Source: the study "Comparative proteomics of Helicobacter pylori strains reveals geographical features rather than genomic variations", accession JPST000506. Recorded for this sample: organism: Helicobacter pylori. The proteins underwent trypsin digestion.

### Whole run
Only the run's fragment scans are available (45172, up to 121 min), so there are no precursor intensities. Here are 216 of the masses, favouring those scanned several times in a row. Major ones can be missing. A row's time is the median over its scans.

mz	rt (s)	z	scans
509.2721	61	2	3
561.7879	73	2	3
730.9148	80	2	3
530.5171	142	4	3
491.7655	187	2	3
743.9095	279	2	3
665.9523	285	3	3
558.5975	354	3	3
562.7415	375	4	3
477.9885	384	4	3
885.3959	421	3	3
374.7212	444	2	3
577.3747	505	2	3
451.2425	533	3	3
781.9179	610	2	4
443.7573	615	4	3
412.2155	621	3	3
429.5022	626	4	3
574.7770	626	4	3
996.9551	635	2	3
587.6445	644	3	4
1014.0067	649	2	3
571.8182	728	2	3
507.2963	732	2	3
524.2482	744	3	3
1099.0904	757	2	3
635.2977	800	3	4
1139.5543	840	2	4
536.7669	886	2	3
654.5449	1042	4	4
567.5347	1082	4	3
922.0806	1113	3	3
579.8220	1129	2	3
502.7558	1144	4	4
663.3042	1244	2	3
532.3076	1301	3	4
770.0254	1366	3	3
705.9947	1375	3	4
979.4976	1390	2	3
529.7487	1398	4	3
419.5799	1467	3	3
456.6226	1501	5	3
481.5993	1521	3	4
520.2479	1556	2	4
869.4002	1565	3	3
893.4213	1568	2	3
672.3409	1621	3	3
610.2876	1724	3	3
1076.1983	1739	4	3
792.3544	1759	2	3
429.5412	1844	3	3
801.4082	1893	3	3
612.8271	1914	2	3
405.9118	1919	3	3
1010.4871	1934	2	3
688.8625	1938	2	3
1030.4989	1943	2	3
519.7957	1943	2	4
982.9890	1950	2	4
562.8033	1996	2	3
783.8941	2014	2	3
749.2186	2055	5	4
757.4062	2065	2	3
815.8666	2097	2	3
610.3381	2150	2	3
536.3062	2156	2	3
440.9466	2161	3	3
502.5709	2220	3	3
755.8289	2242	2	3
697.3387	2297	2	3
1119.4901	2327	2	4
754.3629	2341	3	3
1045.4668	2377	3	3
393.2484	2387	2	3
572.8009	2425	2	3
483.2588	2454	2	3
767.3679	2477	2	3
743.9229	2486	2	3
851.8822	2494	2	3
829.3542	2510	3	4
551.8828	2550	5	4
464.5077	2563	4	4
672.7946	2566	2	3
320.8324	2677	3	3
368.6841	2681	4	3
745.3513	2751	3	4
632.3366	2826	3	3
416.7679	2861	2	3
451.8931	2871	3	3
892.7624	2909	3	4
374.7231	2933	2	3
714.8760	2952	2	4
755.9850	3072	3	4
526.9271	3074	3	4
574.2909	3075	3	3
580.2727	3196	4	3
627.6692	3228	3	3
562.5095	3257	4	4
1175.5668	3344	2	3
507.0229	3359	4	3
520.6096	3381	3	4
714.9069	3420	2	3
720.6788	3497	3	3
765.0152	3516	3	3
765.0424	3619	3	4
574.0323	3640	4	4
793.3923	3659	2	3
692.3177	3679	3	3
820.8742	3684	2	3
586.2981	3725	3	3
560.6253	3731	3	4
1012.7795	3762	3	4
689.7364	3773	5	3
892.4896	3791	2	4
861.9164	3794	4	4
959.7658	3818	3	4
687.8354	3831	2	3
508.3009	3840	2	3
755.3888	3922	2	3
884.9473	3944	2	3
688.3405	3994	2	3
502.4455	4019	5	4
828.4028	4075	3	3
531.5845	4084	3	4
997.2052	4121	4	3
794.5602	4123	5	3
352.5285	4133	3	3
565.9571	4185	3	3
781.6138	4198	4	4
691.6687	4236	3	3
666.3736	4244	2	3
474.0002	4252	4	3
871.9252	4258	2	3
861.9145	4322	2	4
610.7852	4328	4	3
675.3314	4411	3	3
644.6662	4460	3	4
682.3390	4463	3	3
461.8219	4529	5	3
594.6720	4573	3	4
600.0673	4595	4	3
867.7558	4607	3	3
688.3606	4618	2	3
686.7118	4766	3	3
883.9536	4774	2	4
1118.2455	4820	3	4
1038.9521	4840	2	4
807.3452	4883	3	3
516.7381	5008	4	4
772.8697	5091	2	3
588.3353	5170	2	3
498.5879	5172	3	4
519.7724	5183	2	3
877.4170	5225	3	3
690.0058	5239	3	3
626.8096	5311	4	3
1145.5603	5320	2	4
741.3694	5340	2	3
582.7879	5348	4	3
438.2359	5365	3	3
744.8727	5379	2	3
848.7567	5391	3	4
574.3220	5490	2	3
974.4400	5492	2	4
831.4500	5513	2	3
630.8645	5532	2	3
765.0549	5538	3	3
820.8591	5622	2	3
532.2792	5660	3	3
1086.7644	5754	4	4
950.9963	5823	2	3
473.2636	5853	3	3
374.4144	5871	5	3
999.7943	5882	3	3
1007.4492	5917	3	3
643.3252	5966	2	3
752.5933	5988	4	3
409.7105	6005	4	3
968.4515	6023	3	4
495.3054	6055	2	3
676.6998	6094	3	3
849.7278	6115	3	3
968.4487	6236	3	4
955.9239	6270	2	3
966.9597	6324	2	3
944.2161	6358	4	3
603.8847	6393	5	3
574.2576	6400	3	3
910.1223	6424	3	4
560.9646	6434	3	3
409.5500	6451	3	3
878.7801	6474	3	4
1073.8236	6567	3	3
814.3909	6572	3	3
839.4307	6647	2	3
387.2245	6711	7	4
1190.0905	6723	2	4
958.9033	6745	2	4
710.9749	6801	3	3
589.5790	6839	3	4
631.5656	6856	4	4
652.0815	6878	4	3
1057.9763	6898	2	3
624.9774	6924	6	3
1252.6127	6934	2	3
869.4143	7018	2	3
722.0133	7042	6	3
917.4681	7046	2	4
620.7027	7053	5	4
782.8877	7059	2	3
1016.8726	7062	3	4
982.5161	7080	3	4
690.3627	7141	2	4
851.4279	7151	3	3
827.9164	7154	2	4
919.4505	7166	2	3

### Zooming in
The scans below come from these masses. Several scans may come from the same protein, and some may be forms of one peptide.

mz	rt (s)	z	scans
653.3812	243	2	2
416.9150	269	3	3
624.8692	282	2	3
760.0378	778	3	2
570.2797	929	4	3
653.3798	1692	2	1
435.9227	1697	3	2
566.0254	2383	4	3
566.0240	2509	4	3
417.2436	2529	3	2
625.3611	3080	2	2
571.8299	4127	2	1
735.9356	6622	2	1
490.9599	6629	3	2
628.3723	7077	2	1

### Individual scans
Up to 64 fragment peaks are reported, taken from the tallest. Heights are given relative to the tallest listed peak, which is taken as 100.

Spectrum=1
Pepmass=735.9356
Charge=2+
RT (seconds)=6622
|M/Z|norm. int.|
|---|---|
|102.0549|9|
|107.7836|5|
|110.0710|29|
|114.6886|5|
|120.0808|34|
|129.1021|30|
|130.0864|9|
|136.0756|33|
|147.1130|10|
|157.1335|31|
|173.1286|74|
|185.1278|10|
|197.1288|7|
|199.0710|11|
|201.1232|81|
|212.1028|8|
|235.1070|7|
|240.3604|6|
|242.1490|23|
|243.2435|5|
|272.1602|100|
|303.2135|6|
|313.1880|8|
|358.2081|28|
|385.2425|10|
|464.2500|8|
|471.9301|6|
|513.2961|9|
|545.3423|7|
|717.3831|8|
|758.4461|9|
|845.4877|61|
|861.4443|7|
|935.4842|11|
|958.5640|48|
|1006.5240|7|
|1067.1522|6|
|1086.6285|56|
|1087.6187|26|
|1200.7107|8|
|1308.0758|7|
Call: SLALQLSNVLERK
Assignment confidence: 99%
Source protein: Neuraminyllactose-binding hemagglutinin (F7218_05985, A0A7K1P149)
Interpreted peaks:
mz,ion
102.0549,immonium E
129.1021,y1-H2O+
130.0864,y1-NH3+
147.1130,y1+
157.1335,internal-LA-CO
173.1286,a2+
185.1278,internal-LA
201.1232,b2+
242.1490,internal-LQ
272.1602,b3+
303.2135,y2+
313.1880,internal-ALQ
385.2425,b4+
513.2961,b5+
545.3423,y4+
758.4461,y6+
845.4877,y7+
958.5640,y8+
1086.6285,y9+

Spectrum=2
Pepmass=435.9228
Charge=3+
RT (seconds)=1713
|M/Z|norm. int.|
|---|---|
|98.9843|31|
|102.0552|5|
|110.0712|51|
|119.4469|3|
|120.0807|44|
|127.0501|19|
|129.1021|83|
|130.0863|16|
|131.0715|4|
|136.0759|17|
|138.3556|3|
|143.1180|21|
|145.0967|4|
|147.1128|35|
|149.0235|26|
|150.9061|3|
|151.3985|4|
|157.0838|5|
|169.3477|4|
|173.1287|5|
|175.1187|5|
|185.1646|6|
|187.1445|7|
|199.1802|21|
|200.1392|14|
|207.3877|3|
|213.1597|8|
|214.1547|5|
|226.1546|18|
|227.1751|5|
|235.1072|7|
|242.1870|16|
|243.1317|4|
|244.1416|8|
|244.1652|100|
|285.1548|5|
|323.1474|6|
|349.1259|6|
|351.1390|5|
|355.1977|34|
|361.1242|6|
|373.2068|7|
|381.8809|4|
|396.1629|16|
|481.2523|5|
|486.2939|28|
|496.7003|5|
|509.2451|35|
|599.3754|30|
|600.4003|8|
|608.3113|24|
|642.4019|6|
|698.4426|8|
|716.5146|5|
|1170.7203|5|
Call: (cam)-NSHLVVLIEPK
Assignment confidence: 50%
Alternatives: NSH(cam)LVVLIEPK, probability 20%
Source protein: Neuraminyllactose-binding hemagglutinin (F7218_05985, A0A7K1P149), if the peptide is right
Interpreted peaks, taking the likeliest candidate:
mz,ion
102.0552,immonium E
110.0712,immonium H
129.1021,y1-H2O+
130.0863,y1-NH3+
147.1128,y1+
185.1646,internal-LV-CO
199.1802,internal-LI-CO
213.1597,internal-LV
226.1546,y2-H2O+
227.1751,internal-LI
243.1317,internal-IE
244.1652,y2+
355.1977,y3-H2O+
373.2068,y3+
396.1629,b3+
481.2523,a4+
486.2939,y4+
509.2451,b4+
599.3754,y5+
608.3113,b5+
698.4426,y6+

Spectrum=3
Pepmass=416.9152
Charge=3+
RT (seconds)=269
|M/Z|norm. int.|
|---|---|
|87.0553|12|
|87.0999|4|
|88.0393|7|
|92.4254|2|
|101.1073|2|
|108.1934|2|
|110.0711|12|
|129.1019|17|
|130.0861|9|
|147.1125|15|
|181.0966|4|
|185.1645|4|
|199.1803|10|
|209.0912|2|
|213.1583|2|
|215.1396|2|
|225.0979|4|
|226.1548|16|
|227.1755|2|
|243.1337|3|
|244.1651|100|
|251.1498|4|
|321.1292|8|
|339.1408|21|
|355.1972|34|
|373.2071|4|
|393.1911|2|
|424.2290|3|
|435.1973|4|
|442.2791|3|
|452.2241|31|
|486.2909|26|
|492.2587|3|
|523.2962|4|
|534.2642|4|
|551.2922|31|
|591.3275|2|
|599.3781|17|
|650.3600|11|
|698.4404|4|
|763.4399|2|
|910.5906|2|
Call: NSHLVVLIEPK
Assignment confidence: 99%
Source protein: Neuraminyllactose-binding hemagglutinin (F7218_05985, A0A7K1P149)
Interpreted peaks:
mz,ion
87.0553,a1+
101.1073,immonium K
110.0711,immonium H
129.1019,y1-H2O+
130.0861,y1-NH3+
147.1125,y1+
185.1645,internal-LV-CO
199.1803,internal-LI-CO
213.1583,internal-LV
215.1396,internal-IE-CO
225.0979,internal-SH
226.1548,y2-H2O+
227.1755,internal-LI
243.1337,internal-IE
244.1651,y2+
251.1498,internal-HL
321.1292,b3-H2O+
339.1408,b3+
355.1972,y3-H2O+
373.2071,y3+
424.2290,a4+
435.1973,b4-NH3+
452.2241,b4+
486.2909,y4+
523.2962,a5+
534.2642,b5-NH3+
551.2922,b5+
599.3781,y5+
650.3600,b6+
698.4404,y6+
763.4399,b7+
910.5906,y8+

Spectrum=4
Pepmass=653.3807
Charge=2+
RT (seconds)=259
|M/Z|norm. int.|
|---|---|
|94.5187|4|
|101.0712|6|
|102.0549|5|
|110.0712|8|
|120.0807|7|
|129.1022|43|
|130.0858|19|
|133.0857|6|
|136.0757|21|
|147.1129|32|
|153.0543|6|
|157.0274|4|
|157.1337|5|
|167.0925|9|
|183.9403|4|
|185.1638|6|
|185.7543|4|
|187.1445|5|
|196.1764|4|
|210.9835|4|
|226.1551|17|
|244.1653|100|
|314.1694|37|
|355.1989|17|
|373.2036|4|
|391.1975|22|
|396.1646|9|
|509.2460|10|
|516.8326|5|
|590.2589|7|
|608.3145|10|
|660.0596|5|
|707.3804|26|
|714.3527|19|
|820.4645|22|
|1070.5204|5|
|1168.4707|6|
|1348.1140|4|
Call: NSH(cam)LVVLIEPK
Assignment confidence: 50%
Alternatives: (cam)-NSHLVVLIEPK, probability 20%
Source protein: Neuraminyllactose-binding hemagglutinin (F7218_05985, A0A7K1P149), if the peptide is right
Interpreted peaks, taking the likeliest candidate:
mz,ion
102.0549,immonium E
110.0712,immonium H
129.1022,y1-H2O+
130.0858,y1-NH3+
147.1129,y1+
226.1551,y2-H2O+
244.1653,y2+
355.1989,y3-H2O+
373.2036,y3+
396.1646,b3+
509.2460,b4+
608.3145,b5+
707.3804,b6+
820.4645,b7+

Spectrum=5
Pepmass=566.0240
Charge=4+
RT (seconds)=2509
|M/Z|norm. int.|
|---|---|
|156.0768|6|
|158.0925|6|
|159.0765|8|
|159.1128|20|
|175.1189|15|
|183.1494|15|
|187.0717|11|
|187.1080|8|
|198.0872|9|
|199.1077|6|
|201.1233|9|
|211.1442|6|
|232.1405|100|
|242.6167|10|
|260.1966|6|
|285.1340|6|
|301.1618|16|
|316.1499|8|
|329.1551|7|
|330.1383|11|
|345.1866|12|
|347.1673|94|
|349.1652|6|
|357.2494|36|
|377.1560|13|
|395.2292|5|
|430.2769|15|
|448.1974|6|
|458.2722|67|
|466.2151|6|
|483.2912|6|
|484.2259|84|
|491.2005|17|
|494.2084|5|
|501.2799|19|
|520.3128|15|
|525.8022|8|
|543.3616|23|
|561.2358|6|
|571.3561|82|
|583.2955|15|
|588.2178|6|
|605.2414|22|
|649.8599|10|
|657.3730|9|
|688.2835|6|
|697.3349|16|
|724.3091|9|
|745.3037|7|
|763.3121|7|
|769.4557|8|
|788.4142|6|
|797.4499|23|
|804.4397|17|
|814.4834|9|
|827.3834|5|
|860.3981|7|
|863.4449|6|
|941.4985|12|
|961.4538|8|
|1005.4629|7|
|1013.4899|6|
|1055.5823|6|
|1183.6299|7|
Call: (pyro)-QQHNNTGESVELHFHYPIK
Assignment confidence: 99%
Source protein: Neuraminyllactose-binding hemagglutinin (F7218_05985, A0A7K1P149)
Interpreted peaks:
mz,ion
260.1966,y2+
349.1652,a3+
357.2494,y3+
377.1560,b3+
491.2005,b4+
520.3128,y4+
588.2178,b5-NH3+
605.2414,b5+
657.3730,y5+
688.2835,b6-H2O+
745.3037,b7-H2O+
763.3121,b7+
804.4397,y6+
941.4985,y7+
1183.6299,y9+

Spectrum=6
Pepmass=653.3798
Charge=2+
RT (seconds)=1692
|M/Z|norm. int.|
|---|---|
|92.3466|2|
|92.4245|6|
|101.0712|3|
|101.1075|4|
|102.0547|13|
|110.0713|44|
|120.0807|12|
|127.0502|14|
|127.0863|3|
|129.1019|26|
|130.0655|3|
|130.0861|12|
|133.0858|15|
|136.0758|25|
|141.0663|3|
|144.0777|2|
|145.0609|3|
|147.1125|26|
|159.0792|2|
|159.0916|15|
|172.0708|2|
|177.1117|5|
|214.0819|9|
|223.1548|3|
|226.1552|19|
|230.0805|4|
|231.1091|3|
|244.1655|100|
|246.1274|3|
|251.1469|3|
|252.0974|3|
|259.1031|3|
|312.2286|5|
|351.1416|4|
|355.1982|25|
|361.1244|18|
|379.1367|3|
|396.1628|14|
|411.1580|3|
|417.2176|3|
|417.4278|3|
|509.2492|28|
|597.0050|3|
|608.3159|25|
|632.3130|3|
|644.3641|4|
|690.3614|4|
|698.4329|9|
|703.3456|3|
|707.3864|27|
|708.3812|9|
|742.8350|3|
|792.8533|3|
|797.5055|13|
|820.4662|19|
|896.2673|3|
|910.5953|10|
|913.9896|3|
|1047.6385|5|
Against scan 3, the neutral mass is about 57.02 Da heavier. The peaks in common include scan 3's y1+, y2+, y6+ and y8+. Shifted by that mass: scan 3's b3+ to 396.1628, b4+ to 509.2492, b5+ to 608.3159, b6+ to 707.3864, b7+ to 820.4662.
Call: (cam)-NSHLVVLIEPK
Assignment confidence: 85%
Source protein: Neuraminyllactose-binding hemagglutinin (F7218_05985, A0A7K1P149)
Interpreted peaks:
mz,ion
101.1075,immonium K
102.0547,immonium E
110.0713,immonium H
129.1019,y1-H2O+
130.0861,y1-NH3+
144.0777,a1+
147.1125,y1+
172.0708,b1+
226.1552,y2-H2O+
231.1091,a2+
244.1655,y2+
259.1031,b2+
312.2286,internal-LVV
355.1982,y3-H2O+
379.1367,b3-NH3+
396.1628,b3+
509.2492,b4+
608.3159,b5+
644.3641,prec-H2O++
690.3614,b6-NH3+
698.4329,y6+
707.3864,b6+
797.5055,y7+
820.4662,b7+
910.5953,y8+
1047.6385,y9+

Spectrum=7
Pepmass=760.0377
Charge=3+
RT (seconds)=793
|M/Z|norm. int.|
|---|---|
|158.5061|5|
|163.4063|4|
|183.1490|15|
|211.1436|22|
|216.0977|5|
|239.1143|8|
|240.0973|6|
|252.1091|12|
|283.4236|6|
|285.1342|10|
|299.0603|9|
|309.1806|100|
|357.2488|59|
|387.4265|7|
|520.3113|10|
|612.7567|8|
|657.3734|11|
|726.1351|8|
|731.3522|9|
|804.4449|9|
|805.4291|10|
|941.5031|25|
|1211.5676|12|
Relative to scan 5, this peptide measures about 17.02 Da heavier. The peaks in common include scan 5's y3+, y4+, y5+, y6+ and y7+.
Call: QQHNNTGESVELHFHYPIK
Assignment confidence: 90%
Source protein: Neuraminyllactose-binding hemagglutinin (F7218_05985, A0A7K1P149)
Interpreted peaks:
mz,ion
239.1143,b2-H2O+
240.0973,b2-NH3+
357.2488,y3+
520.3113,y4+
612.7567,b11++
657.3734,y5+
804.4449,y6+
941.5031,y7+

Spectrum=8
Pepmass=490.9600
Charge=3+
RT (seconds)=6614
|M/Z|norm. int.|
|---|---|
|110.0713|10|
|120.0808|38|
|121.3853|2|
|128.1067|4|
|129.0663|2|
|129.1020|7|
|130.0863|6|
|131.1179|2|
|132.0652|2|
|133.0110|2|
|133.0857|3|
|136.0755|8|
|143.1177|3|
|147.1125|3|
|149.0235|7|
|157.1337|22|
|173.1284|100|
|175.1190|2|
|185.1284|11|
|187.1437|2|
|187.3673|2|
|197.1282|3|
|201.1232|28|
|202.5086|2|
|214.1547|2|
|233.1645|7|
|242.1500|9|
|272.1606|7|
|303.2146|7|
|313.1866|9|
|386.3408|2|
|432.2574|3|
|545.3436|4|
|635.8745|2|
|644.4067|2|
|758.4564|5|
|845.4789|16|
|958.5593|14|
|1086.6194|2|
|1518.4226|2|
The same neutral mass as scan 1, in a different charge state and at about the same time. Recurring here: scan 1's b3+, y1+, y2+, y4+, y6+, y7+, y8+ and y9+.
Call: SLALQLSNVLERK
Assignment confidence: 99%
Source protein: Neuraminyllactose-binding hemagglutinin (F7218_05985, A0A7K1P149)
Interpreted peaks:
mz,ion
129.1020,y1-H2O+
130.0863,y1-NH3+
147.1125,y1+
157.1337,internal-LA-CO
173.1284,a2+
185.1284,internal-LA
201.1232,b2+
214.1547,internal-LQ-CO
242.1500,internal-LQ
272.1606,b3+
303.2146,y2+
313.1866,internal-ALQ
432.2574,y3+
545.3436,y4+
635.8745,y11++
644.4067,y5+
758.4564,y6+
845.4789,y7+
958.5593,y8+
1086.6194,y9+

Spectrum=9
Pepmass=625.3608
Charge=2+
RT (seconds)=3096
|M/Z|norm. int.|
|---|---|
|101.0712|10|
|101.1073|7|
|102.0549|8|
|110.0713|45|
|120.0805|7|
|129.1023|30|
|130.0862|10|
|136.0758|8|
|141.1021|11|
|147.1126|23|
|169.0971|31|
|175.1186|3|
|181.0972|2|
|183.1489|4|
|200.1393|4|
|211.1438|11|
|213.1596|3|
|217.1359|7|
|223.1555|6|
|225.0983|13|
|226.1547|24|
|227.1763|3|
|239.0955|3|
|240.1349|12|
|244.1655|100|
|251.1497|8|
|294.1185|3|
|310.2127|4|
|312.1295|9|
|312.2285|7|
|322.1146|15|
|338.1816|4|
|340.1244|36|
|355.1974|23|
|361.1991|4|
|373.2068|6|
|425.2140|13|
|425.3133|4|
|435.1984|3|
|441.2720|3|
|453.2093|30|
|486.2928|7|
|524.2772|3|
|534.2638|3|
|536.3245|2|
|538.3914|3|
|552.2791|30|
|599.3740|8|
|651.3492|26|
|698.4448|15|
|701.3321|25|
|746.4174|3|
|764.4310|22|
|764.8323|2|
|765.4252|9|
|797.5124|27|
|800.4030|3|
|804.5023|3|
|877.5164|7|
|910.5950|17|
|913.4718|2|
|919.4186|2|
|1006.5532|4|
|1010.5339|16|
Against scan 3, the neutral mass is about 0.98 Da heavier. The peaks in common include scan 3's y1+, y2+, y3+, y4+, y5+, y6+ and y8+. Shifted by that mass: that scan's b3+ to 340.1244, b4+ to 453.2093, b5+ to 552.2791, b6+ to 651.3492, b7+ to 764.4310.
Call: N(deam)SHLVVLIEPK
Assignment confidence: 99%
Source protein: Neuraminyllactose-binding hemagglutinin (F7218_05985, A0A7K1P149)
Interpreted peaks:
mz,ion
101.1073,immonium K
102.0549,immonium E
110.0713,immonium H
129.1023,y1-H2O+
130.0862,y1-NH3+
147.1126,y1+
213.1596,internal-LV
223.1555,internal-HL-CO
225.0983,internal-SH
226.1547,y2-H2O+
227.1763,internal-LI
244.1655,y2+
251.1497,internal-HL
312.1295,a3+
312.2285,internal-LVV
322.1146,b3-H2O+
338.1816,internal-SHL
340.1244,b3+
355.1974,y3-H2O+
373.2068,y3+
425.2140,a4+
425.3133,internal-LVVL
435.1984,b4-H2O+
453.2093,b4+
486.2928,y4+
534.2638,b5-H2O+
552.2791,b5+
599.3740,y5+
651.3492,b6+
698.4448,y6+
746.4174,b7-H2O+
764.4310,b7+
797.5124,y7+
877.5164,b8+
910.5950,y8+
1006.5532,b9+

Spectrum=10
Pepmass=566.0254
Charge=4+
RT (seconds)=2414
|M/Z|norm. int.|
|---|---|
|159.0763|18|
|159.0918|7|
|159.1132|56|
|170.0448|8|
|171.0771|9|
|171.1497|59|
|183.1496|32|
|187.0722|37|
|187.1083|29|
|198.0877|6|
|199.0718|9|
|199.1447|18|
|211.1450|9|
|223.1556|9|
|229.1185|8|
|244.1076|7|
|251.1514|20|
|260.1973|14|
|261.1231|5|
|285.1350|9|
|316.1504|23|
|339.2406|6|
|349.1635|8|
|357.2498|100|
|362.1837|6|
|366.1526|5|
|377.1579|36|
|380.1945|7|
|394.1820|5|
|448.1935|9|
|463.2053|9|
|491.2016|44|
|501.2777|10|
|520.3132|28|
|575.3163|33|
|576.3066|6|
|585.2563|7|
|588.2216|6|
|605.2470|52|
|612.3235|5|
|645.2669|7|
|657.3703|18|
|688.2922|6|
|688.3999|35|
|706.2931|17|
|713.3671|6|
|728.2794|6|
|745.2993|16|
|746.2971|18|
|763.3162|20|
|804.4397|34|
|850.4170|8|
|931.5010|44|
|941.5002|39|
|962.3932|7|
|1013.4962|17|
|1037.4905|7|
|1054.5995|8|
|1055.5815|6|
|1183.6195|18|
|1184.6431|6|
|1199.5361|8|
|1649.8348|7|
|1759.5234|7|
Same precursor as scan 5, but 2 min earlier. Recurring here: scan 5's b7+, y2+, y3+, y4+, y5+, y6+, y7+ and y9+.
Call: (pyro)-QQHNNTGESVELHFHYPIK
Assignment confidence: 99%
Source protein: Neuraminyllactose-binding hemagglutinin (F7218_05985, A0A7K1P149)
Interpreted peaks:
mz,ion
159.0763,internal-TG
159.1132,internal-SV-CO
183.1496,internal-PI-CO
187.0722,internal-GE
187.1083,internal-SV
211.1450,internal-PI
223.1556,internal-LH-CO
229.1185,internal-VE
251.1514,internal-LH
260.1973,y2+
261.1231,internal-YP
285.1350,internal-HF
316.1504,internal-ESV
339.2406,y3-H2O+
349.1635,a3+
357.2498,y3+
362.1837,internal-ELH-H2O
366.1526,internal-HNN
377.1579,b3+
380.1945,internal-ELH
463.2053,a4+
491.2016,b4+
520.3132,y4+
585.2563,internal-HFHY
588.2216,b5-NH3+
605.2470,b5+
657.3703,y5+
706.2931,b6+
745.2993,b7-H2O+
746.2971,b7-NH3+
763.3162,b7+
804.4397,y6+
941.5002,y7+
1054.5995,y8+
1183.6195,y9+

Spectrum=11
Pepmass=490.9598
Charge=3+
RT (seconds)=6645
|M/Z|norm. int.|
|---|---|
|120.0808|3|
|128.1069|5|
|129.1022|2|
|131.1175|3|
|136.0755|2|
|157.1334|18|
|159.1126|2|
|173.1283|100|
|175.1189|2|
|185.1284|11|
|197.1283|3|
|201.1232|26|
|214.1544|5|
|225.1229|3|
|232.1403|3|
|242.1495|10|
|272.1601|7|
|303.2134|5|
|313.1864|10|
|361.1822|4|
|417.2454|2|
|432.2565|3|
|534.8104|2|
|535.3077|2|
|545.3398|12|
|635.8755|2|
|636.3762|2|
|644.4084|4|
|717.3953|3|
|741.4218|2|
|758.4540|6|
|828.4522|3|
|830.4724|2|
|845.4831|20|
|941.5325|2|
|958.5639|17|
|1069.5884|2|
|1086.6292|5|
Same precursor as scan 8. The peaks in common include that scan's y3+, y4+, y5+, y6+, y7+, y8+, y9+ and y11++.
Call: SLALQLSNVLERK
Assignment confidence: 99%
Source protein: Neuraminyllactose-binding hemagglutinin (F7218_05985, A0A7K1P149)
Interpreted peaks:
mz,ion
129.1022,y1-H2O+
157.1334,internal-LA-CO
173.1283,a2+
185.1284,internal-LA
201.1232,b2+
214.1544,internal-LQ-CO
242.1495,internal-LQ
272.1601,b3+
303.2134,y2+
313.1864,internal-ALQ
432.2565,y3+
534.8104,y9-H2O++
535.3077,y9-NH3++
545.3398,y4+
635.8755,y11++
636.3762,y11++ 13C
644.4084,y5+
741.4218,y6-NH3+
758.4540,y6+
828.4522,y7-NH3+
845.4831,y7+
941.5325,y8-NH3+
958.5639,y8+
1086.6292,y9+

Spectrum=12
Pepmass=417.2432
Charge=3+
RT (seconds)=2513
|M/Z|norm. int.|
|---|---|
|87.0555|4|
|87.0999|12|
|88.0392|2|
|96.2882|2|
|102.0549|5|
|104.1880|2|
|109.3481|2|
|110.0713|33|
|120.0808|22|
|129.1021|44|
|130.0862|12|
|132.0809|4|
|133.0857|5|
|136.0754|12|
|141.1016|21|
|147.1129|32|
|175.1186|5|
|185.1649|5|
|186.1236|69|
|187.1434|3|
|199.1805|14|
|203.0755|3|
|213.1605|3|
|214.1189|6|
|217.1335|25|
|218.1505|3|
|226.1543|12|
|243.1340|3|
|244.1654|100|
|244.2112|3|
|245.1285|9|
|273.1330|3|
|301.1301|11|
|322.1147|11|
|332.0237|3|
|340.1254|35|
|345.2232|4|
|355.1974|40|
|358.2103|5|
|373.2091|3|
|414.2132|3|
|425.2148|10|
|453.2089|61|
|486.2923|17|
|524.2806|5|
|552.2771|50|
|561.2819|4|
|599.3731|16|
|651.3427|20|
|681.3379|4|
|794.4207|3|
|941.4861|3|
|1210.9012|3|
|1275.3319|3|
Same neutral mass as scan 9, in a different charge state, but 10 min earlier. Recurring here: scan 9's b4+, b5+, b6+, y1+, y2+, y3+, y4+ and y5+.
Call: N(deam)SHLVVLIEPK
Assignment confidence: 95%
Source protein: Neuraminyllactose-binding hemagglutinin (F7218_05985, A0A7K1P149)
Interpreted peaks:
mz,ion
88.0392,a1+
102.0549,immonium E
110.0713,immonium H
129.1021,y1-H2O+
130.0862,y1-NH3+
147.1129,y1+
185.1649,internal-LV-CO
213.1605,internal-LV
226.1543,y2-H2O+
243.1340,internal-IE
244.1654,y2+
322.1147,b3-H2O+
340.1254,b3+
355.1974,y3-H2O+
373.2091,y3+
425.2148,a4+
453.2089,b4+
486.2923,y4+
524.2806,a5+
552.2771,b5+
599.3731,y5+
651.3427,b6+

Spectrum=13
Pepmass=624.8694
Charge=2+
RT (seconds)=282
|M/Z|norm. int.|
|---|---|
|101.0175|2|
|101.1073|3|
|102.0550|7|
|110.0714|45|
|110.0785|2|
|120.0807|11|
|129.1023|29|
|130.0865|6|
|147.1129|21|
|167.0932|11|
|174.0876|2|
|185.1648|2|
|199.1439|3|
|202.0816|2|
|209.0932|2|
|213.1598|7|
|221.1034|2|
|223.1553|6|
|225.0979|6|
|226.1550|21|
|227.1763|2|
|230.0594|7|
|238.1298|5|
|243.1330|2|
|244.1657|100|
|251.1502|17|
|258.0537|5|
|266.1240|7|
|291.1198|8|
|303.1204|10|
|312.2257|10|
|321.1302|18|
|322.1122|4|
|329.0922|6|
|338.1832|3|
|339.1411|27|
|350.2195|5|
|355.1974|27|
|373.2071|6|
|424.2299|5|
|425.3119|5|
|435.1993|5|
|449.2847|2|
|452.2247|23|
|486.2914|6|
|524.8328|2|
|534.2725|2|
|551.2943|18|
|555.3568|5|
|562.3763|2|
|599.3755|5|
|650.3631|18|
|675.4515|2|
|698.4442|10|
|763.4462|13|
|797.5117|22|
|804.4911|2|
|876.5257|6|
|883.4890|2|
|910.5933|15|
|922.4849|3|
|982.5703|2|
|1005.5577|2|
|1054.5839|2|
The same neutral mass as scan 3, at another charge and at about the same time. Recurring here: scan 3's b7+, y1+, y2+, y3+, y4+, y5+, y6+ and y8+.
Call: NSHLVVLIEPK
Assignment confidence: 99%
Source protein: Neuraminyllactose-binding hemagglutinin (F7218_05985, A0A7K1P149)
Interpreted peaks:
mz,ion
101.1073,immonium K
102.0550,immonium E
110.0714,immonium H
129.1023,y1-H2O+
130.0865,y1-NH3+
147.1129,y1+
174.0876,a2+
185.1648,internal-LV-CO
199.1439,internal-VV
202.0816,b2+
213.1598,internal-LV
223.1553,internal-HL-CO
225.0979,internal-SH
226.1550,y2-H2O+
227.1763,internal-LI
243.1330,internal-IE
244.1657,y2+
251.1502,internal-HL
312.2257,internal-LVV
321.1302,b3-H2O+
322.1122,b3-NH3+
338.1832,internal-SHL
339.1411,b3+
350.2195,internal-HLV
355.1974,y3-H2O+
373.2071,y3+
424.2299,a4+
425.3119,internal-LVVL
435.1993,b4-NH3+
449.2847,internal-HLVV
452.2247,b4+
486.2914,y4+
534.2725,b5-NH3+
551.2943,b5+
599.3755,y5+
650.3631,b6+
698.4442,y6+
763.4462,b7+
797.5117,y7+
876.5257,b8+
910.5933,y8+

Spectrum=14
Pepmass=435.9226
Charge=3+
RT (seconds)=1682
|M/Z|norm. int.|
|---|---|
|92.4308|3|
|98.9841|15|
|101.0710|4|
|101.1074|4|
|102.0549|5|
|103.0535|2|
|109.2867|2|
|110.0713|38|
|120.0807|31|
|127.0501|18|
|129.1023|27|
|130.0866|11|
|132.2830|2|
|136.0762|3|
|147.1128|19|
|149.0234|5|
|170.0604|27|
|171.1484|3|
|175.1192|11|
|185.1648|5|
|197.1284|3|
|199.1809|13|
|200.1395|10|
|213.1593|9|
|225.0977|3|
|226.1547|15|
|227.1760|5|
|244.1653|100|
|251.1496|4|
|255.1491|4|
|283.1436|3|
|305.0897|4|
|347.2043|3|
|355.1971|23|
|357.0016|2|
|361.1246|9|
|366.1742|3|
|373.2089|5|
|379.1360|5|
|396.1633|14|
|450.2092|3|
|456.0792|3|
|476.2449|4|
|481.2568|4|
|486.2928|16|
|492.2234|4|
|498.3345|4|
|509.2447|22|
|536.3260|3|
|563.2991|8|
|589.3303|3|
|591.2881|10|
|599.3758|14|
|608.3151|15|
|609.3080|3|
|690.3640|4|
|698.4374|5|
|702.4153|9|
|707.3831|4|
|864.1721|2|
Call: (cam)-NSHLVVLIEPK
Assignment confidence: 45%
Alternatives: NSH(cam)LVVLIEPK, probability 25%
Source protein: Neuraminyllactose-binding hemagglutinin (F7218_05985, A0A7K1P149), if the peptide is right
Interpreted peaks, taking the likeliest candidate:
mz,ion
101.1074,immonium K
102.0549,immonium E
110.0713,immonium H
129.1023,y1-H2O+
130.0866,y1-NH3+
147.1128,y1+
185.1648,internal-LV-CO
199.1809,internal-LI-CO
213.1593,internal-LV
225.0977,internal-SH
226.1547,y2-H2O+
227.1760,internal-LI
244.1653,y2+
251.1496,internal-HL
355.1971,y3-H2O+
373.2089,y3+
379.1360,b3-NH3+
396.1633,b3+
486.2928,y4+
492.2234,b4-NH3+
509.2447,b4+
591.2881,b5-NH3+
599.3758,y5+
608.3151,b5+
698.4374,y6+
707.3831,b6+

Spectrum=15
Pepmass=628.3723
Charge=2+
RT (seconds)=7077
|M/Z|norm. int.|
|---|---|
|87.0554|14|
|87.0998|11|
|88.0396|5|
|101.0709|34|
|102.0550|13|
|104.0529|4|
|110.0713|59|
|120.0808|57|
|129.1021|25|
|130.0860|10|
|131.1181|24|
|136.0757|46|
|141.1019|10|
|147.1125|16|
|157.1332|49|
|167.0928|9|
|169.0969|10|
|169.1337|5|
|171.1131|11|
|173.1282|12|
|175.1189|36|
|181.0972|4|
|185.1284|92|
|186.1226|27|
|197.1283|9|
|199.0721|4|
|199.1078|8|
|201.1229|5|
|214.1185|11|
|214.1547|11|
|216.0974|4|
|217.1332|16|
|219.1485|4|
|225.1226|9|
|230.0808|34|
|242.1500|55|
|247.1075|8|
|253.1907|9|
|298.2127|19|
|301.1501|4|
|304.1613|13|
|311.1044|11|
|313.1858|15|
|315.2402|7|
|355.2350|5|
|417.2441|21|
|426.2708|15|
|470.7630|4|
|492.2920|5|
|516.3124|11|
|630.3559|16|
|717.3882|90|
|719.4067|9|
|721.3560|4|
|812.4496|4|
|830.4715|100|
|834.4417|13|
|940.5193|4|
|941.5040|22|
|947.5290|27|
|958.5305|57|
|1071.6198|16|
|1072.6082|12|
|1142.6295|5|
Call: LALQLSNVLER
Assignment confidence: 99%
Source protein: Neuraminyllactose-binding hemagglutinin (F7218_05985, A0A7K1P149)
Interpreted peaks:
mz,ion
87.0554,immonium N
101.0709,immonium Q
102.0550,immonium E
157.1332,a2+
173.1282,internal-LS-CO
175.1189,y1+
185.1284,b2+
186.1226,internal-NV-CO
201.1229,internal-LS
214.1185,internal-NV
214.1547,internal-LQ-CO
242.1500,internal-LQ
298.2127,b3+
301.1501,internal-SNV
304.1613,y2+
313.1858,internal-ALQ
355.2350,internal-LQL
417.2441,y3+
426.2708,b4+
470.7630,y8-H2O++
516.3124,y4+
630.3559,y5+
717.3882,y6+
830.4715,y7+
940.5193,y8-H2O+
941.5040,y8-NH3+
958.5305,y8+
1071.6198,y9+

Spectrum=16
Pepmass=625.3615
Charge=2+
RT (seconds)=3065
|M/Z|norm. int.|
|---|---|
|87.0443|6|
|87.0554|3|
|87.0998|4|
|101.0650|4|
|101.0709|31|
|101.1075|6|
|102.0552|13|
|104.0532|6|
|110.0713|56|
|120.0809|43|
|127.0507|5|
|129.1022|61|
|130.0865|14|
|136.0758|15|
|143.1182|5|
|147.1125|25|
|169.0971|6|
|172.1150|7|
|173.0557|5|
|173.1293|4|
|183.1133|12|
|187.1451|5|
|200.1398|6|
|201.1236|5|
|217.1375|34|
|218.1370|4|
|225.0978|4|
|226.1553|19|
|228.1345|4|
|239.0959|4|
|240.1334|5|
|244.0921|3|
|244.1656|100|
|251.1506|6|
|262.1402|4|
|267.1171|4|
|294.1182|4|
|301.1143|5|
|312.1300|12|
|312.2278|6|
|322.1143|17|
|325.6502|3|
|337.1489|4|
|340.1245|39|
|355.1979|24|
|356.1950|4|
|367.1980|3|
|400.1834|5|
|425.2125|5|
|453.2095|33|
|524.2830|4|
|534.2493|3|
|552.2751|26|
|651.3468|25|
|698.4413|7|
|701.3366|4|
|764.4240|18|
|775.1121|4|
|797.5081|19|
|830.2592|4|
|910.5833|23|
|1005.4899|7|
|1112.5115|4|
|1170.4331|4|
The same neutral mass as scan 12, at another charge, but 9 min later. The peaks in common include scan 12's b3+, b4+, b5+, b6+, y1+ and y2+.
Call: N(deam)SHLVVLIEPK
Assignment confidence: 98%
Source protein: Neuraminyllactose-binding hemagglutinin (F7218_05985, A0A7K1P149)
Interpreted peaks:
mz,ion
101.1075,immonium K
102.0552,immonium E
110.0713,immonium H
129.1022,y1-H2O+
130.0865,y1-NH3+
147.1125,y1+
225.0978,internal-SH
226.1553,y2-H2O+
244.1656,y2+
251.1506,internal-HL
312.1300,a3+
312.2278,internal-LVV
322.1143,b3-H2O+
340.1245,b3+
355.1979,y3-H2O+
425.2125,a4+
453.2095,b4+
524.2830,a5+
552.2751,b5+
651.3468,b6+
698.4413,y6+
764.4240,b7+
797.5081,y7+
910.5833,y8+

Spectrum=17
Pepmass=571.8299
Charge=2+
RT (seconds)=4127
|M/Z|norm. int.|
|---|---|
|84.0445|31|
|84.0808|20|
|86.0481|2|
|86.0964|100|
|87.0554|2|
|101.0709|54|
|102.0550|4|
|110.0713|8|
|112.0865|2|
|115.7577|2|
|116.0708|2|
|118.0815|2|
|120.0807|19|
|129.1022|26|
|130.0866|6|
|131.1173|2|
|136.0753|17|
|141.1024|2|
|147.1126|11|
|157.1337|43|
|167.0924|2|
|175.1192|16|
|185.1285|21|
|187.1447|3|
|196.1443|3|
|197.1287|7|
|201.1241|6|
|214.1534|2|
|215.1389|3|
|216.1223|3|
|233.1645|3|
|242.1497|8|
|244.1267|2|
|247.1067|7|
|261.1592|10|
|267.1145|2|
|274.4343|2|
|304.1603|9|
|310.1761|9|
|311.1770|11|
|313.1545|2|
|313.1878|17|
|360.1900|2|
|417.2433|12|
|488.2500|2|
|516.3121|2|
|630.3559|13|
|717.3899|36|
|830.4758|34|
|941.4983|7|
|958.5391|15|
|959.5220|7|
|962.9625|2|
Relative to scan 15, this peptide measures about 113.08 Da lighter. Recurring here: scan 15's y1+, y2+, y3+, y4+, y5+, y6+, y7+ and y8+. Shifted by that mass: that scan's b3+ to 185.1285 (b2+ here), b4+ to 313.1878 (b3+ here).
Call: ALQLSNVLER
Assignment confidence: 99%
Source protein: Neuraminyllactose-binding hemagglutinin (F7218_05985, A0A7K1P149)
Interpreted peaks:
mz,ion
84.0445,immonium E-H2O
86.0964,immonium L/I
87.0554,immonium N
101.0709,immonium Q
102.0550,immonium E
112.0865,immonium R-NH3
157.1337,a2+
175.1192,y1+
185.1285,b2+
201.1241,internal-LS
214.1534,internal-LQ-CO
242.1497,internal-LQ
304.1603,y2+
313.1878,b3+
417.2433,y3+
516.3121,y4+
630.3559,y5+
717.3899,y6+
830.4758,y7+
941.4983,y8-NH3+
958.5391,y8+

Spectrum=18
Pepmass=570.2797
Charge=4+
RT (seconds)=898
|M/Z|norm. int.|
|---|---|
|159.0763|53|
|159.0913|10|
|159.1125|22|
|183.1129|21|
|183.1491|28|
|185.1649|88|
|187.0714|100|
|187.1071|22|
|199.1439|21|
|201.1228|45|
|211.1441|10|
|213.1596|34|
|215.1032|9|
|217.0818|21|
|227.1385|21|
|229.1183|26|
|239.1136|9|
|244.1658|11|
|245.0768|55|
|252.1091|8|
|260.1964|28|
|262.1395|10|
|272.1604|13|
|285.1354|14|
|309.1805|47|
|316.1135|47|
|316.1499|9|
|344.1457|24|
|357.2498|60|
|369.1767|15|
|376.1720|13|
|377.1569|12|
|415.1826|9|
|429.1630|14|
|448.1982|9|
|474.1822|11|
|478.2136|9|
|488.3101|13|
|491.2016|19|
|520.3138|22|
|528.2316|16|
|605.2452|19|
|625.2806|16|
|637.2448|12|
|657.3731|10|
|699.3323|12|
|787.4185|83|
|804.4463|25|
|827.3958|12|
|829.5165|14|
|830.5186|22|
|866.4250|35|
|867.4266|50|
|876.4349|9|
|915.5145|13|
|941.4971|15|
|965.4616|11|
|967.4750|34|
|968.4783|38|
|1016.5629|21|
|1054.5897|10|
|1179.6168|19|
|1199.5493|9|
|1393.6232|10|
The same neutral mass as scan 7, in a different charge state, but 2 min later. The peaks in common include scan 7's y3+, y4+, y5+, y6+ and y7+.
Call: QQHNNTGESVELHFHYPIK
Assignment confidence: 90%
Source protein: Neuraminyllactose-binding hemagglutinin (F7218_05985, A0A7K1P149)
Interpreted peaks:
mz,ion
239.1136,b2-H2O+
260.1964,y2+
316.1499,internal-ESV
357.2498,y3+
376.1720,b3-H2O+
377.1569,b3-NH3+
448.1982,internal-FHY
491.2016,b4-NH3+
520.3138,y4+
605.2452,b5-NH3+
657.3731,y5+
787.4185,y6-NH3+
804.4463,y6+
941.4971,y7+
1054.5897,y8+

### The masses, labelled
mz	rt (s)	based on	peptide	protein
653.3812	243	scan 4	NSH(cam)LVVLIEPK (only a guess)	Neuraminyllactose-binding hemagglutinin (A0A7K1P149), if the peptide is right
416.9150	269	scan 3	NSHLVVLIEPK	Neuraminyllactose-binding hemagglutinin (A0A7K1P149)
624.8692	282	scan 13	NSHLVVLIEPK	Neuraminyllactose-binding hemagglutinin (A0A7K1P149)
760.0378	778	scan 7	QQHNNTGESVELHFHYPIK	Neuraminyllactose-binding hemagglutinin (A0A7K1P149)
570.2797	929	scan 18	QQHNNTGESVELHFHYPIK	Neuraminyllactose-binding hemagglutinin (A0A7K1P149)
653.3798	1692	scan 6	(cam)-NSHLVVLIEPK	Neuraminyllactose-binding hemagglutinin (A0A7K1P149)
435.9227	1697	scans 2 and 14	(cam)-NSHLVVLIEPK (only a guess)	Neuraminyllactose-binding hemagglutinin (A0A7K1P149), if the peptide is right
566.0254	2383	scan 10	(pyro)-QQHNNTGESVELHFHYPIK	Neuraminyllactose-binding hemagglutinin (A0A7K1P149)
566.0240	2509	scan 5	(pyro)-QQHNNTGESVELHFHYPIK	Neuraminyllactose-binding hemagglutinin (A0A7K1P149)
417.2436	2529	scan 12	N(deam)SHLVVLIEPK	Neuraminyllactose-binding hemagglutinin (A0A7K1P149)
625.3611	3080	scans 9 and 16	N(deam)SHLVVLIEPK	Neuraminyllactose-binding hemagglutinin (A0A7K1P149)
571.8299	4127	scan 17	ALQLSNVLER	Neuraminyllactose-binding hemagglutinin (A0A7K1P149)
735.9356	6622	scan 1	SLALQLSNVLERK	Neuraminyllactose-binding hemagglutinin (A0A7K1P149)
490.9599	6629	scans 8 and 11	SLALQLSNVLERK	Neuraminyllactose-binding hemagglutinin (A0A7K1P149)
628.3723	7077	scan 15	LALQLSNVLER	Neuraminyllactose-binding hemagglutinin (A0A7K1P149)

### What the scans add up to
- Scans 1, 3, 5, 6, 7, 8, 9, 10, 11, 12, 13, 15, 16, 17 and 18: 5 peptides of Neuraminyllactose-binding hemagglutinin (F7218_05985, A0A7K1P149). These scans cover residues 31-49, 56-66 and 84-96 of its 249 residues. Scans 2, 4 and 14 may belong here too.